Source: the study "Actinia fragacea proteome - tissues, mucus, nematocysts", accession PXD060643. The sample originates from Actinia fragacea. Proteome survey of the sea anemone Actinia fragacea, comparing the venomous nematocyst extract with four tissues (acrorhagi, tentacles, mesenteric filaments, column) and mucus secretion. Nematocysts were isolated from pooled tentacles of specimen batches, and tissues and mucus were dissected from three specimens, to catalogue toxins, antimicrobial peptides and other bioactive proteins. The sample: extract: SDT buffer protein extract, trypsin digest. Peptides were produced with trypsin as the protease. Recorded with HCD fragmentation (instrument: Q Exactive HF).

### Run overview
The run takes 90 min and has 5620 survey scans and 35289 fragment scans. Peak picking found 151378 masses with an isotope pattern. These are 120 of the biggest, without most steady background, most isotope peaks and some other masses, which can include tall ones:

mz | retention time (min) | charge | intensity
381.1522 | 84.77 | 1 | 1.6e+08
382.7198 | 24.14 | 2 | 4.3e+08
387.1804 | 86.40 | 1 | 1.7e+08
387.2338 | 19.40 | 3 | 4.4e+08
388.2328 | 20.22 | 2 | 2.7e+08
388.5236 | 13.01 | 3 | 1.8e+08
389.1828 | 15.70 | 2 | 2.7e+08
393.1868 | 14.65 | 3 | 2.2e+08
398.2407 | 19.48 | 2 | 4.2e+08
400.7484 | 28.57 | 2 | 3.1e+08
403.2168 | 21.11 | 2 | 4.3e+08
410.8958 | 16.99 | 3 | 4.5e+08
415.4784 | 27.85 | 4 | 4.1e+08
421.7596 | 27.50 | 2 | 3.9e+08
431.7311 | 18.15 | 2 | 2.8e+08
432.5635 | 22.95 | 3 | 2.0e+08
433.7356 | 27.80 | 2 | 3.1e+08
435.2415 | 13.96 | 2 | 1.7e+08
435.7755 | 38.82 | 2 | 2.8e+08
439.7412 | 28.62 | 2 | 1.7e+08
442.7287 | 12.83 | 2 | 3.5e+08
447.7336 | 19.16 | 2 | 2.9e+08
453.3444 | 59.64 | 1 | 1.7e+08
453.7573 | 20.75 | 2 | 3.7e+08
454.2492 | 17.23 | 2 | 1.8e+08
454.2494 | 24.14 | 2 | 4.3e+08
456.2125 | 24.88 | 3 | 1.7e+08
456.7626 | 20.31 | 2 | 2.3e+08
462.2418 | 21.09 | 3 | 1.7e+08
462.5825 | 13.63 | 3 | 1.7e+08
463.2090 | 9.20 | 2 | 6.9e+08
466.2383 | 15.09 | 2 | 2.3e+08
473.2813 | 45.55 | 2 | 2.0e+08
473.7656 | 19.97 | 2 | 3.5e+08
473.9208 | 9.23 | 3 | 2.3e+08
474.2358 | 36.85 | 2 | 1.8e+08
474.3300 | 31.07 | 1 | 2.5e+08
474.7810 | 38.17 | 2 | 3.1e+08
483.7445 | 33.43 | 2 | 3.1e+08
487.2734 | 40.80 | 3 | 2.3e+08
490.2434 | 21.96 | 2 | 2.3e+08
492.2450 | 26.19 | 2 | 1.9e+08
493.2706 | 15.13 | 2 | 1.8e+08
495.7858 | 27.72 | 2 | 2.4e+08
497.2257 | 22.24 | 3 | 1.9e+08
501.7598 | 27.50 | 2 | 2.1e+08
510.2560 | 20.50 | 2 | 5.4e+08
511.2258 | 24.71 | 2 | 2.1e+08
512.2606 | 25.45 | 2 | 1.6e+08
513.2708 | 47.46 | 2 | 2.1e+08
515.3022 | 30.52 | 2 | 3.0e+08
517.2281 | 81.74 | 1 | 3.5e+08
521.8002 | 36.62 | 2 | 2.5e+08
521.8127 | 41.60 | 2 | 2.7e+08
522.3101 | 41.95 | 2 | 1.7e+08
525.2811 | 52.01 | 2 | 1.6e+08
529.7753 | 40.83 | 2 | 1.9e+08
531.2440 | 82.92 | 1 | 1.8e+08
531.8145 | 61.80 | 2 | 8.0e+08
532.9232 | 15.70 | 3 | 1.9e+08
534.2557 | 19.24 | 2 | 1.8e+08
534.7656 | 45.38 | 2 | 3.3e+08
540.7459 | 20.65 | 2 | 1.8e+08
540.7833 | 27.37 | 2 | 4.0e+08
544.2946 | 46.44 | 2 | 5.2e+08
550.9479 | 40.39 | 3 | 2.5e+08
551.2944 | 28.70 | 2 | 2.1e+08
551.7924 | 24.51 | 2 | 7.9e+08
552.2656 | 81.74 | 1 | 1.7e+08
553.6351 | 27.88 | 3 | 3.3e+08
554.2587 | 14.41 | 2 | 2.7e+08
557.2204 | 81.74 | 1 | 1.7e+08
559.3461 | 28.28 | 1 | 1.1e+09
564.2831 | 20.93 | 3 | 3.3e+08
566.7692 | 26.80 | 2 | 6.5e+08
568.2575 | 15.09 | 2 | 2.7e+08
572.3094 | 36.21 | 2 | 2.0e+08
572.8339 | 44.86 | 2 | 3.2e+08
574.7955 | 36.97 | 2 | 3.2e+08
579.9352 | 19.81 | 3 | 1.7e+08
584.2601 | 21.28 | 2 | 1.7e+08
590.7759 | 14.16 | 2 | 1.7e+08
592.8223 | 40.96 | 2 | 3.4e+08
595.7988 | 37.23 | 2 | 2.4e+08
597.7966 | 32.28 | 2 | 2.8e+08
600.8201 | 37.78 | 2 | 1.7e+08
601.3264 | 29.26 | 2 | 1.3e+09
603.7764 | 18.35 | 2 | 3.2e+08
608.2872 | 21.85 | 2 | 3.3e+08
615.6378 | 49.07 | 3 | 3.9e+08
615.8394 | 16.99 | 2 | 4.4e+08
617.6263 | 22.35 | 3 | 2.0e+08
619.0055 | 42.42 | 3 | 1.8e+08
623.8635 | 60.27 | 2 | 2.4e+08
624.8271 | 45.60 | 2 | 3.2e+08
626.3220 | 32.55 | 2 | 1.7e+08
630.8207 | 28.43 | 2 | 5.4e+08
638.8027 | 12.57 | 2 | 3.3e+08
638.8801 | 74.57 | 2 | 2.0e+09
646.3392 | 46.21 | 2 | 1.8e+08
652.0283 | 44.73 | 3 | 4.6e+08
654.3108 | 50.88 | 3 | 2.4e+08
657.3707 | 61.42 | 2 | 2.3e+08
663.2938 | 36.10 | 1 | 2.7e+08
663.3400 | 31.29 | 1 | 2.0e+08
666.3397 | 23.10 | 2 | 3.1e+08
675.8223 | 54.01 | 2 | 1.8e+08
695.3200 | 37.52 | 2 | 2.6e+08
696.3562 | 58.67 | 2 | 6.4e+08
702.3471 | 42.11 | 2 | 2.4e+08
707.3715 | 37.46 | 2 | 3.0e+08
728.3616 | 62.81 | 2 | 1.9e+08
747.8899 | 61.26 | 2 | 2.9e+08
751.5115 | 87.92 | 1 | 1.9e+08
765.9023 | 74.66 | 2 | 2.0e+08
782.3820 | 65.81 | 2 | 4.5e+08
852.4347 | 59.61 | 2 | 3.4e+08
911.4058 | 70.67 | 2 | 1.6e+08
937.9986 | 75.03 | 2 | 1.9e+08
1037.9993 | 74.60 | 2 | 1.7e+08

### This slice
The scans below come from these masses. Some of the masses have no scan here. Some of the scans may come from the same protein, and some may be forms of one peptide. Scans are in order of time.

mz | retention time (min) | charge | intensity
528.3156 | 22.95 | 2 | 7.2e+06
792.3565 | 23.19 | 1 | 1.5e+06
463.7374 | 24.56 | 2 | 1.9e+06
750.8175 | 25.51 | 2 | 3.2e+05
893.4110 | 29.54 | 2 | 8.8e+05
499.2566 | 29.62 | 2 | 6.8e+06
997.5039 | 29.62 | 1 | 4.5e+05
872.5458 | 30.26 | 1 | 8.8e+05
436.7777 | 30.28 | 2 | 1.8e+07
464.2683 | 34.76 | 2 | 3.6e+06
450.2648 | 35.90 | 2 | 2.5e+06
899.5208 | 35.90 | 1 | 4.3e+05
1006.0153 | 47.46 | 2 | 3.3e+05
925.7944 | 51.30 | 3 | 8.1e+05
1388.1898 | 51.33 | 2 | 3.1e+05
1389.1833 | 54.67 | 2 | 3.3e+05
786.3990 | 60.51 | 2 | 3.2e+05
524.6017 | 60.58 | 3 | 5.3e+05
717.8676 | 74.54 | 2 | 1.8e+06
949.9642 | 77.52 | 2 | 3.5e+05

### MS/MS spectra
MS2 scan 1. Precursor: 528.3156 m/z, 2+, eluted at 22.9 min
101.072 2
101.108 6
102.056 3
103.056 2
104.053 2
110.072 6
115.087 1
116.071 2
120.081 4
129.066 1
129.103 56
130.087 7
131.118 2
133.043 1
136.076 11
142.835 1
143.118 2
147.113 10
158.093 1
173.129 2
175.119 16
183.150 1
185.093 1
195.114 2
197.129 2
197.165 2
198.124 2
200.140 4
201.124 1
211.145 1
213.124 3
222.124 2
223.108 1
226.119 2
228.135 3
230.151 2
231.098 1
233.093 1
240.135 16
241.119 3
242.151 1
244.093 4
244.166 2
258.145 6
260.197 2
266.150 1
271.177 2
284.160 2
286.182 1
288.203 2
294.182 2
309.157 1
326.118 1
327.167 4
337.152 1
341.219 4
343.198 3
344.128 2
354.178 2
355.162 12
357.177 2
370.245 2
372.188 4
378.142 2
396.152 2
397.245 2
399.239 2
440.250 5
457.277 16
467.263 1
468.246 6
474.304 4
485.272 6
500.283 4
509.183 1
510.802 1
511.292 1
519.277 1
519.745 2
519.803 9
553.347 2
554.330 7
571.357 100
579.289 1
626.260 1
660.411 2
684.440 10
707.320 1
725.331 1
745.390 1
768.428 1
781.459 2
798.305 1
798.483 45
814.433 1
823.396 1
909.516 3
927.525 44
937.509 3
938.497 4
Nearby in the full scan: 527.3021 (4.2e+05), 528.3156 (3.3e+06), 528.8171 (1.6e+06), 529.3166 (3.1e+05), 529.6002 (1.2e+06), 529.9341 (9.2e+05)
Call: KENIPSVLR
Posterior probability: 99%
Interpreted peaks: {"y5": 571.357, "y7": 798.483, "y8": 927.525, "y1": 175.119, "y4-NH3": 457.277, "b2-H2O": 240.135, "b3-NH3": 355.162, "y6": 684.440, "p-NH3^2": 519.803, "y5-NH3": 554.330, "b2": 258.145, "b4": 485.272, "a1": 101.108, "b4-NH3": 468.246, "b3": 372.188, "EN internal": 244.093, "NI-CO internal": 200.140, "y4": 474.304, "b2-NH3": 241.119, "y8-H2O": 909.516, "immonium E": 102.056, "NI internal": 228.135, "ENI internal": 357.177, "y7-NH3": 781.459, "y2": 288.203, "y2-NH3": 271.177, "PSV internal": 284.160, "b3-H2O": 354.178, "y5-H2O": 553.347, "y3-NH3": 370.245, "a2": 230.151, "IPSV internal": 397.245, "y5^2": 286.182, "y1-NH3": 158.093, "IP-CO internal": 183.150, "b7": 768.428, "PSV-H2O internal": 266.150, "PS internal": 185.093, "b4-H2O": 467.263, "IP internal": 211.145}

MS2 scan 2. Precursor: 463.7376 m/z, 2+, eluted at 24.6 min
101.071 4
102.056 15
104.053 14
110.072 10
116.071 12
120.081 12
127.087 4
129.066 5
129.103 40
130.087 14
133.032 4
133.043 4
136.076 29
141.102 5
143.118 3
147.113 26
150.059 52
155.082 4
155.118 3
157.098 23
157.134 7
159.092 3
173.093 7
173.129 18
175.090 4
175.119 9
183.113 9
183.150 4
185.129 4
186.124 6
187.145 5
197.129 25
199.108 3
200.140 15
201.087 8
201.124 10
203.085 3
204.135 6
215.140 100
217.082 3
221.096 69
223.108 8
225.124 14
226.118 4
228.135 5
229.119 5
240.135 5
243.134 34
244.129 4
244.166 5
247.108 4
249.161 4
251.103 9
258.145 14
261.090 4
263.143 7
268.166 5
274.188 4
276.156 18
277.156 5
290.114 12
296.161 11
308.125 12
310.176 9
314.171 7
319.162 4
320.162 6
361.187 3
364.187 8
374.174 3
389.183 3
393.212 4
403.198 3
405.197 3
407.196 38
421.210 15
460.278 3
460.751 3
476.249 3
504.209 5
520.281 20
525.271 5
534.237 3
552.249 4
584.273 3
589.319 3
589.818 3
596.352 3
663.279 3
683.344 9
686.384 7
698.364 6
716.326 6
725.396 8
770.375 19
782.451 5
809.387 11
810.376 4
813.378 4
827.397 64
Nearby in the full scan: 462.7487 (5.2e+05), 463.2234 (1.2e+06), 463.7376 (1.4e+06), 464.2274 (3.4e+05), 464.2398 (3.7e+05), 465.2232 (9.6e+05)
Call: VGSYLMEK
Posterior probability: 99%
Interpreted peaks: {"y7": 827.397, "a2": 129.103, "b4": 407.196, "immonium Y": 136.076, "y1": 147.113, "b2": 157.098, "b5": 520.281, "y6": 770.375, "y2": 276.156, "immonium E": 102.056, "GSYL internal": 421.210, "y2-H2O": 258.145, "y1-NH3": 130.087, "immonium M": 104.053, "GSY internal": 308.125, "GSY-H2O internal": 290.114, "y7-H2O": 809.387, "y5": 683.344, "SYL internal": 364.187, "b3-H2O": 226.118, "y7-NH3": 810.376, "b3": 244.129, "b4-H2O": 389.183, "LME internal": 374.174, "y7-H2O^2": 405.197}

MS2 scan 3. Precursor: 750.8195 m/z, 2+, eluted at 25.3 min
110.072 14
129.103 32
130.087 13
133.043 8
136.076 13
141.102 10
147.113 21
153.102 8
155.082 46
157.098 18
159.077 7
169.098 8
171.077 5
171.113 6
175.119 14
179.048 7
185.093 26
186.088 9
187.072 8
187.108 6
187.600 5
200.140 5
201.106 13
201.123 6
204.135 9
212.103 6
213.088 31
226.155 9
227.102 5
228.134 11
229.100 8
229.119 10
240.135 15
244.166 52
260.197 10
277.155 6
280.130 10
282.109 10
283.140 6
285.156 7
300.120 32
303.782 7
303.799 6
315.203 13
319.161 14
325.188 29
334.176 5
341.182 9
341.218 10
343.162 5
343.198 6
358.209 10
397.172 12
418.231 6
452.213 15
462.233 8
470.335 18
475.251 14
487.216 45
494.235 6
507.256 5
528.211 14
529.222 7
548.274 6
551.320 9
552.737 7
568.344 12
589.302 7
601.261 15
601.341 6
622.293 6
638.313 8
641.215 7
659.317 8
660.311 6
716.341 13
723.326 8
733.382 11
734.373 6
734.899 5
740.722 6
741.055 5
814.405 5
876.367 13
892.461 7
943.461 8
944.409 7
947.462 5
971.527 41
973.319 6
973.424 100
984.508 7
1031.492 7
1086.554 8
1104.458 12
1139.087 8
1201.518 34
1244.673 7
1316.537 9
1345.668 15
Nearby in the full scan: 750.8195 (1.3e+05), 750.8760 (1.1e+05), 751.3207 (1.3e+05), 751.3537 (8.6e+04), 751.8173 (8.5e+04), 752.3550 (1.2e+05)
Call: SPDPMPC[Carbamidomethyl]GPSC[Carbamidomethyl]PAK
Posterior probability: 98%
Interpreted peaks: {"y9": 973.424, "y9^2": 487.216, "y11": 1201.518, "b3": 300.120, "y1-H2O": 129.103, "b2": 185.093, "y1": 147.113, "a2": 157.098, "y11^2": 601.261, "b5": 528.211, "y3": 315.203, "y7": 716.341, "y8": 876.367, "y1-NH3": 130.087, "b4": 397.172, "y10": 1104.458, "b3-H2O": 282.109, "y12": 1316.537, "immonium C(cam)": 133.043, "y6": 659.317, "y10^2": 552.737, "y2-NH3": 201.123, "y2-H2O": 200.140}

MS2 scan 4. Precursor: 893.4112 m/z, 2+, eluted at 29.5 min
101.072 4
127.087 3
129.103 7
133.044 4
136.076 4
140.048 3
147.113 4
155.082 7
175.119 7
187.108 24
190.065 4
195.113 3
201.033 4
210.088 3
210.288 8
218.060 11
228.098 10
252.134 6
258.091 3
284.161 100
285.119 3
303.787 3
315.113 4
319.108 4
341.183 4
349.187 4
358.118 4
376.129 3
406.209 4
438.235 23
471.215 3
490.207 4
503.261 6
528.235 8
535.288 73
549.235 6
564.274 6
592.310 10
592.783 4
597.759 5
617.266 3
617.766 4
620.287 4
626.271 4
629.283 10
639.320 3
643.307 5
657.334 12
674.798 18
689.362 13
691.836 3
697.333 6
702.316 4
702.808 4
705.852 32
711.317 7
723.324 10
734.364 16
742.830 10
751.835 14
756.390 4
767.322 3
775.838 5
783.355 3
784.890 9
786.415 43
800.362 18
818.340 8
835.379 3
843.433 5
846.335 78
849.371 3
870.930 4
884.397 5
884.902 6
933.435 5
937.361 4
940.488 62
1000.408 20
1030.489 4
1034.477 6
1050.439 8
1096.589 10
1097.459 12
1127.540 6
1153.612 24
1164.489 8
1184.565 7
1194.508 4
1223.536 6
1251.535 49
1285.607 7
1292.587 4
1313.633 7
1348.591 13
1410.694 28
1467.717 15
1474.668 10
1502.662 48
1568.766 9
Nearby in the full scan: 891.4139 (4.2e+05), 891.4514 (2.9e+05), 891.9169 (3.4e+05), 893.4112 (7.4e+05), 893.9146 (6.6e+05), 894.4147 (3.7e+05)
Call: GC[Carbamidomethyl]TGPC[Carbamidomethyl]GRPGPPGPPGPPA
Posterior probability: 99%
Interpreted peaks: {"y3": 284.161, "b8": 846.335, "y6": 535.288, "y11": 940.488, "b13": 1251.535, "b16": 1502.662, "y9": 786.415, "y15^2": 705.852, "y15": 1410.694, "y2": 187.108, "y13": 1153.612, "y5": 438.235, "b10": 1000.408, "b14^2": 674.798, "b17^2": 800.362, "y16^2": 734.364, "y16": 1467.717, "b16^2": 751.835, "y8": 689.362, "b14": 1348.591, "b11": 1097.459, "b2": 218.060, "b16-H2O^2": 742.830, "y7": 592.310, "b15^2": 723.324, "a16": 1474.668, "y12": 1096.589, "y17^2": 784.890, "y17": 1568.766, "a8": 818.340, "y14": 1313.633, "GP internal": 155.082, "p-NH3^2": 884.902, "PGP internal": 252.134, "a13": 1223.536, "PGPPGP internal": 503.261, "y15-NH3^2": 697.333, "b11^2": 549.235, "b12^2": 597.759, "y10": 843.433, "PGPPG internal": 406.209, "b4-H2O": 358.118, "b12": 1194.508, "immonium C(cam)": 133.044, "b3": 319.108, "a2": 190.065, "b13^2": 626.271, "GPC[Carbamidomethyl] internal": 315.113, "y4": 341.183, "PGPP internal": 349.187, "b13-H2O^2 M+1": 617.766, "PP internal": 195.113, "GP-CO internal": 127.087, "PC[Carbamidomethyl]GR internal": 471.215, "PC[Carbamidomethyl] internal": 258.091, "b4": 376.129, "b13-H2O^2": 617.266}

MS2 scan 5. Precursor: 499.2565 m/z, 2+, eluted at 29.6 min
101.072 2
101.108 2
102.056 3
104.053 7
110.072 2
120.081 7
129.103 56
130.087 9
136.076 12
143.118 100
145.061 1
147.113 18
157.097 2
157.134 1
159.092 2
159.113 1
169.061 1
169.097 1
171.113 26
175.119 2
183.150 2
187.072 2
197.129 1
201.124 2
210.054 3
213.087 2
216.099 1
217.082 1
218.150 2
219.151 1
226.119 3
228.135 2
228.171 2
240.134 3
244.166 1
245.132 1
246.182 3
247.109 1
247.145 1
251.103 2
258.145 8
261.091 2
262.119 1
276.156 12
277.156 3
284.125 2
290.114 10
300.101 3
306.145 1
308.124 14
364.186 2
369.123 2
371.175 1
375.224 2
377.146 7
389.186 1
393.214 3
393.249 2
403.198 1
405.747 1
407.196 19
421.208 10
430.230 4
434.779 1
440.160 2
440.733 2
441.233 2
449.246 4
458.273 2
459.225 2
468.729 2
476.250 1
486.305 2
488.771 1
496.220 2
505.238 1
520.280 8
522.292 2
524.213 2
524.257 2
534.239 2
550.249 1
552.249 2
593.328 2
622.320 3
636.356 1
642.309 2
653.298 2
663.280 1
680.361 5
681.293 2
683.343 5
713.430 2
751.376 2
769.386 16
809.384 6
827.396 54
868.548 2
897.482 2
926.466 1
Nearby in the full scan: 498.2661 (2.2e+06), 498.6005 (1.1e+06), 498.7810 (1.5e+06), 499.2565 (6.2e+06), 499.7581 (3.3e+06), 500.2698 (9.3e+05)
Relative to scan 2, this peptide measures about 71.04 Da heavier. Recurring here: that scan's y1, y2, y5 and y7. Moved by the same mass: that scan's b2 to 228.135 (b3 here).
Call: AVGSYLMEK
Posterior probability: 99%
Interpreted peaks: {"a2": 143.118, "y1-H2O": 129.103, "y7": 827.396, "b2": 171.113, "y3": 407.196, "y1": 147.113, "GSY internal": 308.124, "immonium Y": 136.076, "y2": 276.156, "GSYL internal": 421.208, "GSY-H2O internal": 290.114, "y1-NH3": 130.087, "y2-H2O": 258.145, "y4": 520.280, "immonium M": 104.053, "y7-H2O": 809.384, "y5": 683.343, "YL internal": 277.156, "immonium E": 102.056, "b3": 228.135, "VG internal": 157.097, "ME internal": 261.091, "SY internal": 251.103, "SYL internal": 364.186, "immonium K": 101.108, "LM internal": 245.132, "GS internal": 145.061, "y8": 926.466, "y3-H2O": 389.186}
Probably mixed in: VKFNDFVK, charge 2, m/z 498.78; its peaks: b2 228.171, y2 246.182, y3 393.249, y5 622.320, b6 751.376, y6 769.386, y7 897.482

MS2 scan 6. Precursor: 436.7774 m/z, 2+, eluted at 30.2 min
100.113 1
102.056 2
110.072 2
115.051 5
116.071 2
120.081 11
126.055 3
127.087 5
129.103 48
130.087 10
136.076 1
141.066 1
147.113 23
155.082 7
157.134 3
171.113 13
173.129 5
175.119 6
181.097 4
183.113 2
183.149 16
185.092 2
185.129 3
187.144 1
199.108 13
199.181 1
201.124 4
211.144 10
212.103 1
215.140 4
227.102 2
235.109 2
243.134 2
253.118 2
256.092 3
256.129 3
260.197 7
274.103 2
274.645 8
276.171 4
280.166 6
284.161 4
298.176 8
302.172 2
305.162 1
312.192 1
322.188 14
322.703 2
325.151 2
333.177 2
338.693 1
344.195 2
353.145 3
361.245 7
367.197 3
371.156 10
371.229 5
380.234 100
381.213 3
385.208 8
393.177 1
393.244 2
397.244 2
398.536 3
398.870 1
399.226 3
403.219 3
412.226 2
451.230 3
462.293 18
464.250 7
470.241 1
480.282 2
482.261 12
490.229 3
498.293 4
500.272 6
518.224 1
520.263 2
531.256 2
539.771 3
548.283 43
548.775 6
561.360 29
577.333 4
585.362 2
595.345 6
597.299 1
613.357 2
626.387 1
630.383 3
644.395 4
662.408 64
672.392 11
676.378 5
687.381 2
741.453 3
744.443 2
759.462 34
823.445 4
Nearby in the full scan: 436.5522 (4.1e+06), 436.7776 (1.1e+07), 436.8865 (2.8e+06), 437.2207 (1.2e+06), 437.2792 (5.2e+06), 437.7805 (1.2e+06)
Call: LPTVTTIK
Posterior probability: 99%
Interpreted peaks: {"y7^2": 380.234, "y6": 662.408, "y1-H2O": 129.103, "y7": 759.462, "y5": 561.360, "y1": 147.113, "y4": 462.293, "a2": 183.149, "PT internal": 199.108, "PT-CO internal": 171.113, "y1-NH3": 130.087, "b2": 211.144, "PTV internal": 298.176, "y3": 361.245, "y2": 260.197, "PTV-H2O internal": 280.166, "b6-H2O": 595.345, "PTVTT internal": 500.272, "TV-CO internal": 173.129, "y7-H2O^2": 371.229, "y6-H2O": 644.395, "TV internal": 201.124, "PT-H2O internal": 181.097, "TI internal": 215.140, "TVT-H2O internal": 284.161, "PTVT internal": 399.226, "y7-H2O": 741.453, "TVTT internal": 403.219, "b6": 613.357, "TVT internal": 302.172, "y6-H2O^2": 322.703, "a6": 585.362, "TV-H2O internal": 183.113, "b3": 312.192, "TI-CO internal": 187.144}

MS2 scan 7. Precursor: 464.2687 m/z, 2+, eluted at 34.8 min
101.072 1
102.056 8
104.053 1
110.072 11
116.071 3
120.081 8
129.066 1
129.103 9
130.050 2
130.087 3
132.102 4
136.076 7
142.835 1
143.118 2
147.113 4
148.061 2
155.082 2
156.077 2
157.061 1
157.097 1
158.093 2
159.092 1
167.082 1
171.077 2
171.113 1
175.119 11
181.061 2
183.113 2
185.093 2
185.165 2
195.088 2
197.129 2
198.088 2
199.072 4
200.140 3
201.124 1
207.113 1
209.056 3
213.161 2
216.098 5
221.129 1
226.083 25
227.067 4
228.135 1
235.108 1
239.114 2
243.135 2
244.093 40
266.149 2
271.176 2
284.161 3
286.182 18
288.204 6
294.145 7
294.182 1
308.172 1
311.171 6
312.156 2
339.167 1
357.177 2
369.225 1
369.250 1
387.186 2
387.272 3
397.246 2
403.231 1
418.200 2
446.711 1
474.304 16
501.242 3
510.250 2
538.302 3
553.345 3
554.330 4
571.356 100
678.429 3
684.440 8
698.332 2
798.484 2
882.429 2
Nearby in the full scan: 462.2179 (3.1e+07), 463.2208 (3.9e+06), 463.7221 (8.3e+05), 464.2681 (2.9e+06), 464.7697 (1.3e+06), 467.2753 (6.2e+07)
Relative to scan 1, this peptide measures about 128.09 Da lighter. The peaks in common include scan 1's y1, y2, y4, y5, y5^2, y6 and y7. Shifted by that mass: that scan's b3 to 244.093 (b2 here), b4 to 357.177 (b3 here).
Call: ENIPSVLR
Posterior probability: 99%
Interpreted peaks: {"y5": 571.356, "b2": 244.093, "b2-H2O": 226.083, "y5^2": 286.182, "y4": 474.304, "y1": 175.119, "a1": 102.056, "y6": 684.440, "y2": 288.204, "a2": 216.098, "y5-NH3": 554.330, "b2-NH3": 227.067, "y5-H2O": 553.345, "NI-CO internal": 200.140, "PSV internal": 284.161, "y3": 387.272, "VL-CO internal": 185.165, "y2-NH3": 271.176, "PS internal": 185.093, "y1-NH3": 158.093, "IPSV internal": 397.246, "VL internal": 213.161, "PSV-H2O internal": 266.149, "y7": 798.484, "b3": 357.177, "PS-H2O internal": 167.082, "NI internal": 228.135, "PS-CO internal": 157.097, "b3-H2O": 339.167}

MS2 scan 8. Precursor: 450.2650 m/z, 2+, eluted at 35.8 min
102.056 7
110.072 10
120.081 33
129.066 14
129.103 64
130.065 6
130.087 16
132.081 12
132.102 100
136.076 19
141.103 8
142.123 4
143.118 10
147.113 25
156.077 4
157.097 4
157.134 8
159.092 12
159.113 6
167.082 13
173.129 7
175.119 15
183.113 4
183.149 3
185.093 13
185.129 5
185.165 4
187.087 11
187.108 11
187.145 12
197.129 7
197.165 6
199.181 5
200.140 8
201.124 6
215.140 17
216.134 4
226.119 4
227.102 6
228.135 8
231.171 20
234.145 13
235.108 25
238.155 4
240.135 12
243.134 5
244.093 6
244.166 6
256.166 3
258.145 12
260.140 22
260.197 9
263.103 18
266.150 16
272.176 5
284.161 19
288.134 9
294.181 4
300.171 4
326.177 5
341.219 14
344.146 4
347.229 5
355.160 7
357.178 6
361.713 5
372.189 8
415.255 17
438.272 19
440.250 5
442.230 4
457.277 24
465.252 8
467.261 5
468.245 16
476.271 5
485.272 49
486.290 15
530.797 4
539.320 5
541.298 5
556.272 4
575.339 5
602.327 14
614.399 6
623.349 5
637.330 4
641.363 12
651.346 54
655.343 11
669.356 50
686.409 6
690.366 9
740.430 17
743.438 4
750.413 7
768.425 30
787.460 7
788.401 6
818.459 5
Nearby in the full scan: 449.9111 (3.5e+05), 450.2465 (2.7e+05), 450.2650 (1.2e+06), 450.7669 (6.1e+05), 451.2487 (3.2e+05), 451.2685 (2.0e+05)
Relative to scan 1, the neutral mass is about 156.10 Da lighter. Recurring here: that scan's b2, b3, b4 and b7. Moved by the same mass: that scan's y2 to 132.102 (y1 here), y5 to 415.255 (y4 here).
Call: KENIPSVL
Posterior probability: 98%
Interpreted peaks: {"y1": 132.102, "b6-H2O": 651.346, "b6": 669.356, "b4": 485.272, "b7": 768.425, "a4": 457.277, "y2": 231.171, "PSV internal": 284.161, "a7": 740.430, "y4": 415.255, "b4-NH3": 468.245, "PSV-H2O internal": 266.150, "a6": 641.363, "b2": 258.145, "b2-H2O": 240.135, "b3": 372.189, "b7-H2O": 750.413, "b3-NH3": 355.160, "immonium E": 102.056, "ENI internal": 357.178, "b6-H2O^2": 326.177, "b4-H2O": 467.261}

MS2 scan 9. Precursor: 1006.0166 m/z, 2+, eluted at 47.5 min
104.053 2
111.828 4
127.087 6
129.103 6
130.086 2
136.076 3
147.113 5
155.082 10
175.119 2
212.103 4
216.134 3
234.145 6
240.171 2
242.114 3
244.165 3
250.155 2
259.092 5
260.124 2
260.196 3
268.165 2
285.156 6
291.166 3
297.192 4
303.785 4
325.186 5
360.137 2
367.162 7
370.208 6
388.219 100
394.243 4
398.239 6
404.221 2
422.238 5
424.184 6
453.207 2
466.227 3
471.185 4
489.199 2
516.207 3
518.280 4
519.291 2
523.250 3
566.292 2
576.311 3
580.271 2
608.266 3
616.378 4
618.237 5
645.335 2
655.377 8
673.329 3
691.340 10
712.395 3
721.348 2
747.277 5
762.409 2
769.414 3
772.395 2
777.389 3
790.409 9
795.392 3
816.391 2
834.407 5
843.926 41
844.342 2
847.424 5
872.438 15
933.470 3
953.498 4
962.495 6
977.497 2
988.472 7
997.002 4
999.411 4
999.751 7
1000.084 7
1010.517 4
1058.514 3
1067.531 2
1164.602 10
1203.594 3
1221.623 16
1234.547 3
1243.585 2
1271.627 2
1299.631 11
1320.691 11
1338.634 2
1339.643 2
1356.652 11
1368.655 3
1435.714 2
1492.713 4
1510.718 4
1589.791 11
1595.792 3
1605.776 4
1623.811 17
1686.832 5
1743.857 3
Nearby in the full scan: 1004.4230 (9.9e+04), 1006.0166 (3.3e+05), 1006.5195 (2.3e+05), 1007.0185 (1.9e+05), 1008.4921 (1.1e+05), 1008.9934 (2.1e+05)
Call: GPLGPPGDVGPGGPSGGPGLPGSK
Posterior probability: 50%
Lower-ranked matches: GPLGPPGDVGPGGPSGGPGIPGSK (confidence 50%)
I/L variants: identical fragment masses.
Interpreted peaks, taking the likeliest candidate: {"y4": 388.219, "y20^2": 843.926, "b20": 1623.811, "y15": 1221.623, "y21^2": 872.438, "b16": 1299.631, "y19": 1589.791, "b17": 1356.652, "y16": 1320.691, "b2": 155.082, "y14": 1164.602, "b8": 691.340, "b9": 790.409, "y7": 655.377, "PPGD internal": 367.162, "y4-H2O": 370.208, "y1-H2O": 129.103, "a2": 127.087, "y2": 234.145, "y20": 1686.832, "b10": 847.424, "b4": 325.186, "y1": 147.113, "b5": 422.238, "a5": 394.243, "p-H2O^2": 997.002, "y11": 953.498, "y18": 1492.713, "GPG internal": 212.103, "b20-H2O": 1605.776, "a4": 297.192, "b19": 1510.718, "y12": 1010.517, "PPGDVG internal": 523.250, "y9": 769.414, "b13": 1058.514, "GPS internal": 242.114, "y19^2": 795.392, "b7": 576.311, "b8-H2O": 673.329, "y3": 291.166, "y2-H2O": 216.134, "y21": 1743.857, "PPGDV internal": 466.227, "y8": 712.395, "y15-H2O": 1203.594, "b6": 519.291, "a9": 762.409, "y1-NH3": 130.086, "b3": 268.165, "b9-H2O": 772.395, "b3-H2O": 250.155, "a3": 240.171, "y23^2": 977.497, "y17": 1435.714, "y13": 1067.531, "b5-H2O": 404.221, "a16": 1271.627, "b17-H2O M+1": 1339.643, "PGGPSG internal": 453.207, "b17-H2O": 1338.634}

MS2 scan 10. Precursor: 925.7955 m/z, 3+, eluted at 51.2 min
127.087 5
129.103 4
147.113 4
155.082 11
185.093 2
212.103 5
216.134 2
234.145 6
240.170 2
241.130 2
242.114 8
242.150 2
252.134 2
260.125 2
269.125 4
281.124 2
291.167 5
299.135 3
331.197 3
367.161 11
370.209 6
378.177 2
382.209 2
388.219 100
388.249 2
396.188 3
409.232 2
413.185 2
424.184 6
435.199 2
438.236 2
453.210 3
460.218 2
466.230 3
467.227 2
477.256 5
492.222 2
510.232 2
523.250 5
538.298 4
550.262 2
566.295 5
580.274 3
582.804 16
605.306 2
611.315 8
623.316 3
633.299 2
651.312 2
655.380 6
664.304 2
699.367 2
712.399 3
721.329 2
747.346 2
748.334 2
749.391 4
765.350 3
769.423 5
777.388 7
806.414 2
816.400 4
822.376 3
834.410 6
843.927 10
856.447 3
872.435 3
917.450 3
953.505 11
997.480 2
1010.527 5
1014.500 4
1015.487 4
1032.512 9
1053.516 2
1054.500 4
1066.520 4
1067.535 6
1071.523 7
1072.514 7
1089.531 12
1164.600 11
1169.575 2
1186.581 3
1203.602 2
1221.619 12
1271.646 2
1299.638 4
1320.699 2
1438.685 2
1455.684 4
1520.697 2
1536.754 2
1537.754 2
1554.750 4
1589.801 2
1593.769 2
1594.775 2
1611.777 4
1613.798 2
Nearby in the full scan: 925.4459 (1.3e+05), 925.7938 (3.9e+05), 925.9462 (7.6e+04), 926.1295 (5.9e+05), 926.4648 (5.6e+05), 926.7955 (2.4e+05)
Call: unidentified

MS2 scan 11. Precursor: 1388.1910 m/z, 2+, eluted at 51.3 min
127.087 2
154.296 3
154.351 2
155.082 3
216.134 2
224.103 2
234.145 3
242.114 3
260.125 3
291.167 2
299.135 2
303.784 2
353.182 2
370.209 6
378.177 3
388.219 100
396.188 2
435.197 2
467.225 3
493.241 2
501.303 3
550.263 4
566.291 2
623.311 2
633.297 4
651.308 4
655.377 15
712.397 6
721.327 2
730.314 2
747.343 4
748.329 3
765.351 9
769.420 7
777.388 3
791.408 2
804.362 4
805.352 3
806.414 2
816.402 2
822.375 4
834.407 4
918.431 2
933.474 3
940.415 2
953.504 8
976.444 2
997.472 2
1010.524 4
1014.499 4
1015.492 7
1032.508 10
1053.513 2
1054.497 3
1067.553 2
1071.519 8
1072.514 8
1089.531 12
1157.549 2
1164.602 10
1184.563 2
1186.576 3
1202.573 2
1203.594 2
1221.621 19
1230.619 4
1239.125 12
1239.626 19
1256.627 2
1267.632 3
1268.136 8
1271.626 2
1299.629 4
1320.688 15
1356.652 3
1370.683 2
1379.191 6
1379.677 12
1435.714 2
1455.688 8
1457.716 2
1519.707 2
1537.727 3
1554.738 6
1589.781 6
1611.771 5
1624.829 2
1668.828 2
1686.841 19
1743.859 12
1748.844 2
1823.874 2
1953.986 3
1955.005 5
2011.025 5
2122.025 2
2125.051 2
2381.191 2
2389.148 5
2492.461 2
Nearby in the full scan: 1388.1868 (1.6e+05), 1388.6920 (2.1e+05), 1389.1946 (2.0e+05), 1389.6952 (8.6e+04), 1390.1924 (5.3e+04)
Call: no reliable match

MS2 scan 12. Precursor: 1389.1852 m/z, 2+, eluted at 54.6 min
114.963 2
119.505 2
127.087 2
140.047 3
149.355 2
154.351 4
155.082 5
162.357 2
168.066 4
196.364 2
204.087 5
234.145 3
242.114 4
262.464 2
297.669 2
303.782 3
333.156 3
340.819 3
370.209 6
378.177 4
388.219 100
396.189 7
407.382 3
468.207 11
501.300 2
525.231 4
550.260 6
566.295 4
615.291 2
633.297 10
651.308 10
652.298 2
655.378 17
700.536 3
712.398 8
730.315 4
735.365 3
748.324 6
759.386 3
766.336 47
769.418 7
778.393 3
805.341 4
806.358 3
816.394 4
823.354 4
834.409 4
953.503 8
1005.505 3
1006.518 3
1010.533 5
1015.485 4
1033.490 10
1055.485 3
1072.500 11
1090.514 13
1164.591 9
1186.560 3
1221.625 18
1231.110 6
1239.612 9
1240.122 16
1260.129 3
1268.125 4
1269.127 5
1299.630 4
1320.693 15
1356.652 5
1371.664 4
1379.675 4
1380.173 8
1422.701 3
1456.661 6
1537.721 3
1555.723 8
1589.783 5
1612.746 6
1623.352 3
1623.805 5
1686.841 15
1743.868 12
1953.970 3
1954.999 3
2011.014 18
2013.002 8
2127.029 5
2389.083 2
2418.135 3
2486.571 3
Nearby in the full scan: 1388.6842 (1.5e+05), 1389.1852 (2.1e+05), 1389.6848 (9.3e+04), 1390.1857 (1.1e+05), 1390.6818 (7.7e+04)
Call: GPSGPP[Oxidation]GSNGPLGPPGDVGPGGPSGGPGLPGSK
Posterior probability: 30%
Lower-ranked matches: GPSGPP[Oxidation]GSNGPLGPPGDVGPGGPSGGPGIPGSK (confidence 30%)
I/L variants: identical fragment masses.
Interpreted peaks, taking the likeliest candidate: {"y4": 388.219, "y24": 2011.014, "y15": 1221.625, "y7": 655.378, "y29^2": 1240.122, "y16": 1320.693, "y20": 1686.841, "y21": 1743.868, "y14": 1164.591, "y11": 953.503, "p-H2O^2": 1380.173, "y8": 712.398, "b5": 396.189, "y9": 769.418, "y4-H2O": 370.209, "y29-H2O^2": 1231.110, "b2": 155.082, "y12": 1010.533, "y19": 1589.783, "b5-H2O": 378.177, "b3": 242.114, "y2": 234.145, "y30-NH3^2": 1260.129, "y5": 501.300, "a2": 127.087}

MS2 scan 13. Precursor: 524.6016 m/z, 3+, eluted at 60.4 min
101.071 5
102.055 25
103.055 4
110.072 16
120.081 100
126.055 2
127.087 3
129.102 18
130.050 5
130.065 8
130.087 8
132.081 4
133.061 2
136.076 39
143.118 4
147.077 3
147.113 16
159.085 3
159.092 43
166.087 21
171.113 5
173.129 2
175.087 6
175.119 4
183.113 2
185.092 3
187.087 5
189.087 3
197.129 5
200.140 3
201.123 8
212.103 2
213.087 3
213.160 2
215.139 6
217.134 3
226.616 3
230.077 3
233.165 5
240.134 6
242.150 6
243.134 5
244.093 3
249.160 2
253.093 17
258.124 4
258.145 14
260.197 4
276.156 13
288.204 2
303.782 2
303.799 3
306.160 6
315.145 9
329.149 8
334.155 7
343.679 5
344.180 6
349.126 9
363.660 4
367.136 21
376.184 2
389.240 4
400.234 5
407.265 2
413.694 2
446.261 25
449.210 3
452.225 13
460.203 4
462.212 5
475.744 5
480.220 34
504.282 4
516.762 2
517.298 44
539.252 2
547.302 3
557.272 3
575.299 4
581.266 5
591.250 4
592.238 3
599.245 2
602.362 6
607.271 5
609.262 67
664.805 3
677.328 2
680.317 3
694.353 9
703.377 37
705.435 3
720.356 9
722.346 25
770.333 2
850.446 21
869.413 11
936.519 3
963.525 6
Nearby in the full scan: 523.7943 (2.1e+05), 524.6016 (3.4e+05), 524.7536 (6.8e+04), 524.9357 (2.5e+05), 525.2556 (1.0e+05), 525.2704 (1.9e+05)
Call: HDNIEIFWAGIEK
Posterior probability: 99%
Interpreted peaks: {"immonium F": 120.081, "b5": 609.262, "y5": 517.298, "immonium W": 159.092, "y6": 703.377, "b4": 480.220, "y4": 446.261, "immonium E": 102.055, "b6": 722.346, "b3": 367.136, "y7": 850.446, "y1-H2O": 129.102, "b2": 253.093, "y1": 147.113, "immonium H": 110.072, "y2-H2O": 258.145, "y2": 276.156, "a4": 452.225, "b7": 869.413, "WAG internal": 315.145, "b3-H2O": 349.126, "a6": 694.353, "y1-NH3": 130.087, "FW internal": 334.155, "AGI internal": 242.150, "FW-CO internal": 306.160, "IE-CO internal": 215.139, "y8": 963.525, "GI internal": 171.113, "b4-H2O": 462.212, "a5": 581.266, "y6-NH3^2": 343.679, "IE internal": 243.134, "WA internal": 258.124, "b5-H2O": 591.250, "GI-CO internal": 143.118, "y3": 389.240, "b5-NH3": 592.238, "DN internal": 230.077}

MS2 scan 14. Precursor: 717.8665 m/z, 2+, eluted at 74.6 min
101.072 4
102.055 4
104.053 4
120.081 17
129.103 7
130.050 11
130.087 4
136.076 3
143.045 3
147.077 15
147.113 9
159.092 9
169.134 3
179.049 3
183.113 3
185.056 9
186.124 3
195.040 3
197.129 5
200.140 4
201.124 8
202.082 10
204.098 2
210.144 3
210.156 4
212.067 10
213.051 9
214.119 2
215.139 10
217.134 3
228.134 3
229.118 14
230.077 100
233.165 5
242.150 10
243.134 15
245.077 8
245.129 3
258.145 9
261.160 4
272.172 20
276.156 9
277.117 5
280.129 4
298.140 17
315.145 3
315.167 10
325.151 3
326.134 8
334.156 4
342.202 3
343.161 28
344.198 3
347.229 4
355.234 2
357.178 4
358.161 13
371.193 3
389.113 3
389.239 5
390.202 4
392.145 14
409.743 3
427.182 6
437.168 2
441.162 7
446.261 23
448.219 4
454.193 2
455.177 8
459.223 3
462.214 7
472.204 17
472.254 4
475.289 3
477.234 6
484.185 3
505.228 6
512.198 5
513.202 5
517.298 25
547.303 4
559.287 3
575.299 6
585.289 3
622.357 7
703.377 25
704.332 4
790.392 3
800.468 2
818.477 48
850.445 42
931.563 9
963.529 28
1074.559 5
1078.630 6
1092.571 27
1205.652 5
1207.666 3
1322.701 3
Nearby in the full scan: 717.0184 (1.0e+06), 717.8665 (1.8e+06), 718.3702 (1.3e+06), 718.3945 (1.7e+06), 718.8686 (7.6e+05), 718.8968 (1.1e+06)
Against scan 13, the neutral mass is about 137.06 Da lighter. Shared peaks include scan 13's y1, y2, y3, y4, y5, y6, y7 and y8. Shifted by that mass: scan 13's b3 to 230.077 (b2 here), b4 to 343.161 (b3 here), b5 to 472.204 (b4 here), b6 to 585.289 (b5 here).
Call: DNIEIFWAGIEK
Posterior probability: 99%
Interpreted peaks: {"b2": 230.077, "y7": 850.445, "y8": 963.529, "b3": 343.161, "y9": 1092.571, "y5": 517.298, "y6": 703.377, "y4": 446.261, "immonium F": 120.081, "b4": 472.204, "IE internal": 243.134, "IE-CO internal": 215.139, "a2": 202.082, "AGI internal": 242.150, "a3": 315.167, "b2-H2O": 212.067, "y2": 276.156, "y2-H2O": 258.145, "y1": 147.113, "b2-NH3": 213.051, "immonium W": 159.092, "b3-NH3": 326.134, "b4-NH3": 455.177, "y1-H2O": 129.103, "FWAG internal": 462.214, "IF-CO internal": 233.165, "y9-H2O": 1074.559, "y10": 1205.652, "y3": 389.239, "FW internal": 334.156, "IF internal": 261.160, "NI-CO internal": 200.140, "immonium E": 102.055, "NIE internal": 357.178, "y1-NH3": 130.087, "EIF internal": 390.202, "WAG internal": 315.145, "b3-H2O": 325.151, "NI internal": 228.134, "b5": 585.289, "AGIE internal": 371.193, "b4-H2O": 454.193}

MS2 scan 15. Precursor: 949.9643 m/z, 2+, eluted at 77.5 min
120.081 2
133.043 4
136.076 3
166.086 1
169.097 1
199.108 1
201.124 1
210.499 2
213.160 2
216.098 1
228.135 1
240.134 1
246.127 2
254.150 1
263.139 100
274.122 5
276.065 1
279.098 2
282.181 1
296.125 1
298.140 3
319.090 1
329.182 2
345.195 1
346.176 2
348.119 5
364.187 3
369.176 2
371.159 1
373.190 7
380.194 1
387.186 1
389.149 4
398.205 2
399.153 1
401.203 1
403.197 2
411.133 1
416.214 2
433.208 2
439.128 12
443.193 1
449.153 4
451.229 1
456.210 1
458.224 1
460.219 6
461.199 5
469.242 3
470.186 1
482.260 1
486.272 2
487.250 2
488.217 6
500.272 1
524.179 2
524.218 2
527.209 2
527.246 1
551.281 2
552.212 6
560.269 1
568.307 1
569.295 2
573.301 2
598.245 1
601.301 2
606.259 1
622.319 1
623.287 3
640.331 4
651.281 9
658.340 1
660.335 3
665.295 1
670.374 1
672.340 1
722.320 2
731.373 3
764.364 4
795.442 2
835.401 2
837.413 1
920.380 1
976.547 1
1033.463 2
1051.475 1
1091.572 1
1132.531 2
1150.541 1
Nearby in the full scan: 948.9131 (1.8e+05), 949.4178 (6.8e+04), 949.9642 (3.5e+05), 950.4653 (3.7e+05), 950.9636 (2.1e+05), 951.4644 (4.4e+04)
Call: YDC[Carbamidomethyl]LVIADTVASLGGTPF
Posterior probability: 99%
Interpreted peaks: {"y2": 263.139, "b3": 439.128, "b5": 651.281, "C[Carbamidomethyl]LV internal": 373.190, "DC[Carbamidomethyl]LV internal": 488.217, "y5-H2O": 460.219, "b4": 552.212, "C[Carbamidomethyl]L internal": 274.122, "DC[Carbamidomethyl]L internal": 389.149, "b6": 764.364, "immonium C(cam)": 133.043, "immonium Y": 136.076, "y3": 364.187, "a5": 623.287, "y7-H2O": 660.335, "y8-H2O": 731.373, "y4-H2O": 403.197, "b7": 835.401, "b2": 279.098, "a4": 524.218, "C[Carbamidomethyl]L-CO internal": 246.127, "y6-H2O": 573.301, "b10-H2O": 1132.531, "ASLG internal": 329.182, "LV internal": 213.160, "immonium F": 120.081, "y3-H2O": 346.176, "b9-H2O": 1033.463, "C[Carbamidomethyl]LVI internal": 486.272, "DC[Carbamidomethyl] internal": 276.065, "TP internal": 199.108, "ADTV internal": 387.186, "b10": 1150.541, "a3": 411.133, "LGG internal": 228.135, "y1": 166.086, "IADT internal": 401.203, "b9": 1051.475, "TV internal": 201.124, "GGT internal": 216.098}

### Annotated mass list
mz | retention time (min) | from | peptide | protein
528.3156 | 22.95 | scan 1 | KENIPSVLR | Alanine--glyoxylate aminotransferase (A0A6P8ICF4)
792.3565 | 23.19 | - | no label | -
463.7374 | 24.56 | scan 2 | VGSYLMEK | Alanine--glyoxylate aminotransferase (A0A6P8ICF4)
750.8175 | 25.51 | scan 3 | SPDPMPC[Carbamidomethyl]GPSC[Carbamidomethyl]PAK | Collagen alpha-1(I) chain-like (A0A6P8HLZ0)
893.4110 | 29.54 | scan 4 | GC[Carbamidomethyl]TGPC[Carbamidomethyl]GRPGPPGPPGPPA | Collagen alpha-1(I) chain-like (A0A6P8HLZ0)
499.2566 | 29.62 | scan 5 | AVGSYLMEK | Alanine--glyoxylate aminotransferase (A0A6P8ICF4)
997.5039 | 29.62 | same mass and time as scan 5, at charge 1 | AVGSYLMEK | Alanine--glyoxylate aminotransferase (A0A6P8ICF4)
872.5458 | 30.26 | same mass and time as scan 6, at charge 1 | LPTVTTIK | Alanine--glyoxylate aminotransferase (A0A6P8ICF4)
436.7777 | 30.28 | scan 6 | LPTVTTIK | Alanine--glyoxylate aminotransferase (A0A6P8ICF4)
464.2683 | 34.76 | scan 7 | ENIPSVLR | Alanine--glyoxylate aminotransferase (A0A6P8ICF4)
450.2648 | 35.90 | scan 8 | KENIPSVL | Alanine--glyoxylate aminotransferase (A0A6P8ICF4)
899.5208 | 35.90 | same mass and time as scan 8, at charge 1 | KENIPSVL | Alanine--glyoxylate aminotransferase (A0A6P8ICF4)
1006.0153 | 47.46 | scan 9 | GPLGPPGDVGPGGPSGGPGLPGSK (I or L uncertain) | Collagen alpha-1(I) chain-like (A0A6P8HLZ0)
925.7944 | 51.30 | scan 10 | no label | -
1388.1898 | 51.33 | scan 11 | no label | -
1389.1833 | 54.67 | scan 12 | GPSGPP[Oxidation]GSNGPLGPPGDVGPGGPSGGPGLPGSK (only a guess) | Collagen alpha-1(I) chain-like (A0A6P8HLZ0), if the peptide is right
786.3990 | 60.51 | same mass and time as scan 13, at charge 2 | HDNIEIFWAGIEK | Alanine--glyoxylate aminotransferase (A0A6P8ICF4)
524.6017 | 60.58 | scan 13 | HDNIEIFWAGIEK | Alanine--glyoxylate aminotransferase (A0A6P8ICF4)
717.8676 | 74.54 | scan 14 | DNIEIFWAGIEK | Alanine--glyoxylate aminotransferase (A0A6P8ICF4)
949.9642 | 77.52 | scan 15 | YDC[Carbamidomethyl]LVIADTVASLGGTPF | Alanine--glyoxylate aminotransferase (A0A6P8ICF4)

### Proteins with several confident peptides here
- Scans 1, 2, 5, 6, 7, 8, 13, 14 and 15: 9 peptides of Alanine--glyoxylate aminotransferase (LOC116300507, A0A6P8ICF4, Actinia tenebrosa). These scans cover residues 180-197, 296-308, 322-329, 339-347 and 375-383 of its 396 residues.
- Scans 3, 4 and 9: 3 peptides of Collagen alpha-1(I) chain-like (LOC116293465, A0A6P8HLZ0, Actinia tenebrosa). These scans cover residues 337-360, 996-1014 and 1107-1120 of its 1329 residues. Scan 12 may belong here too.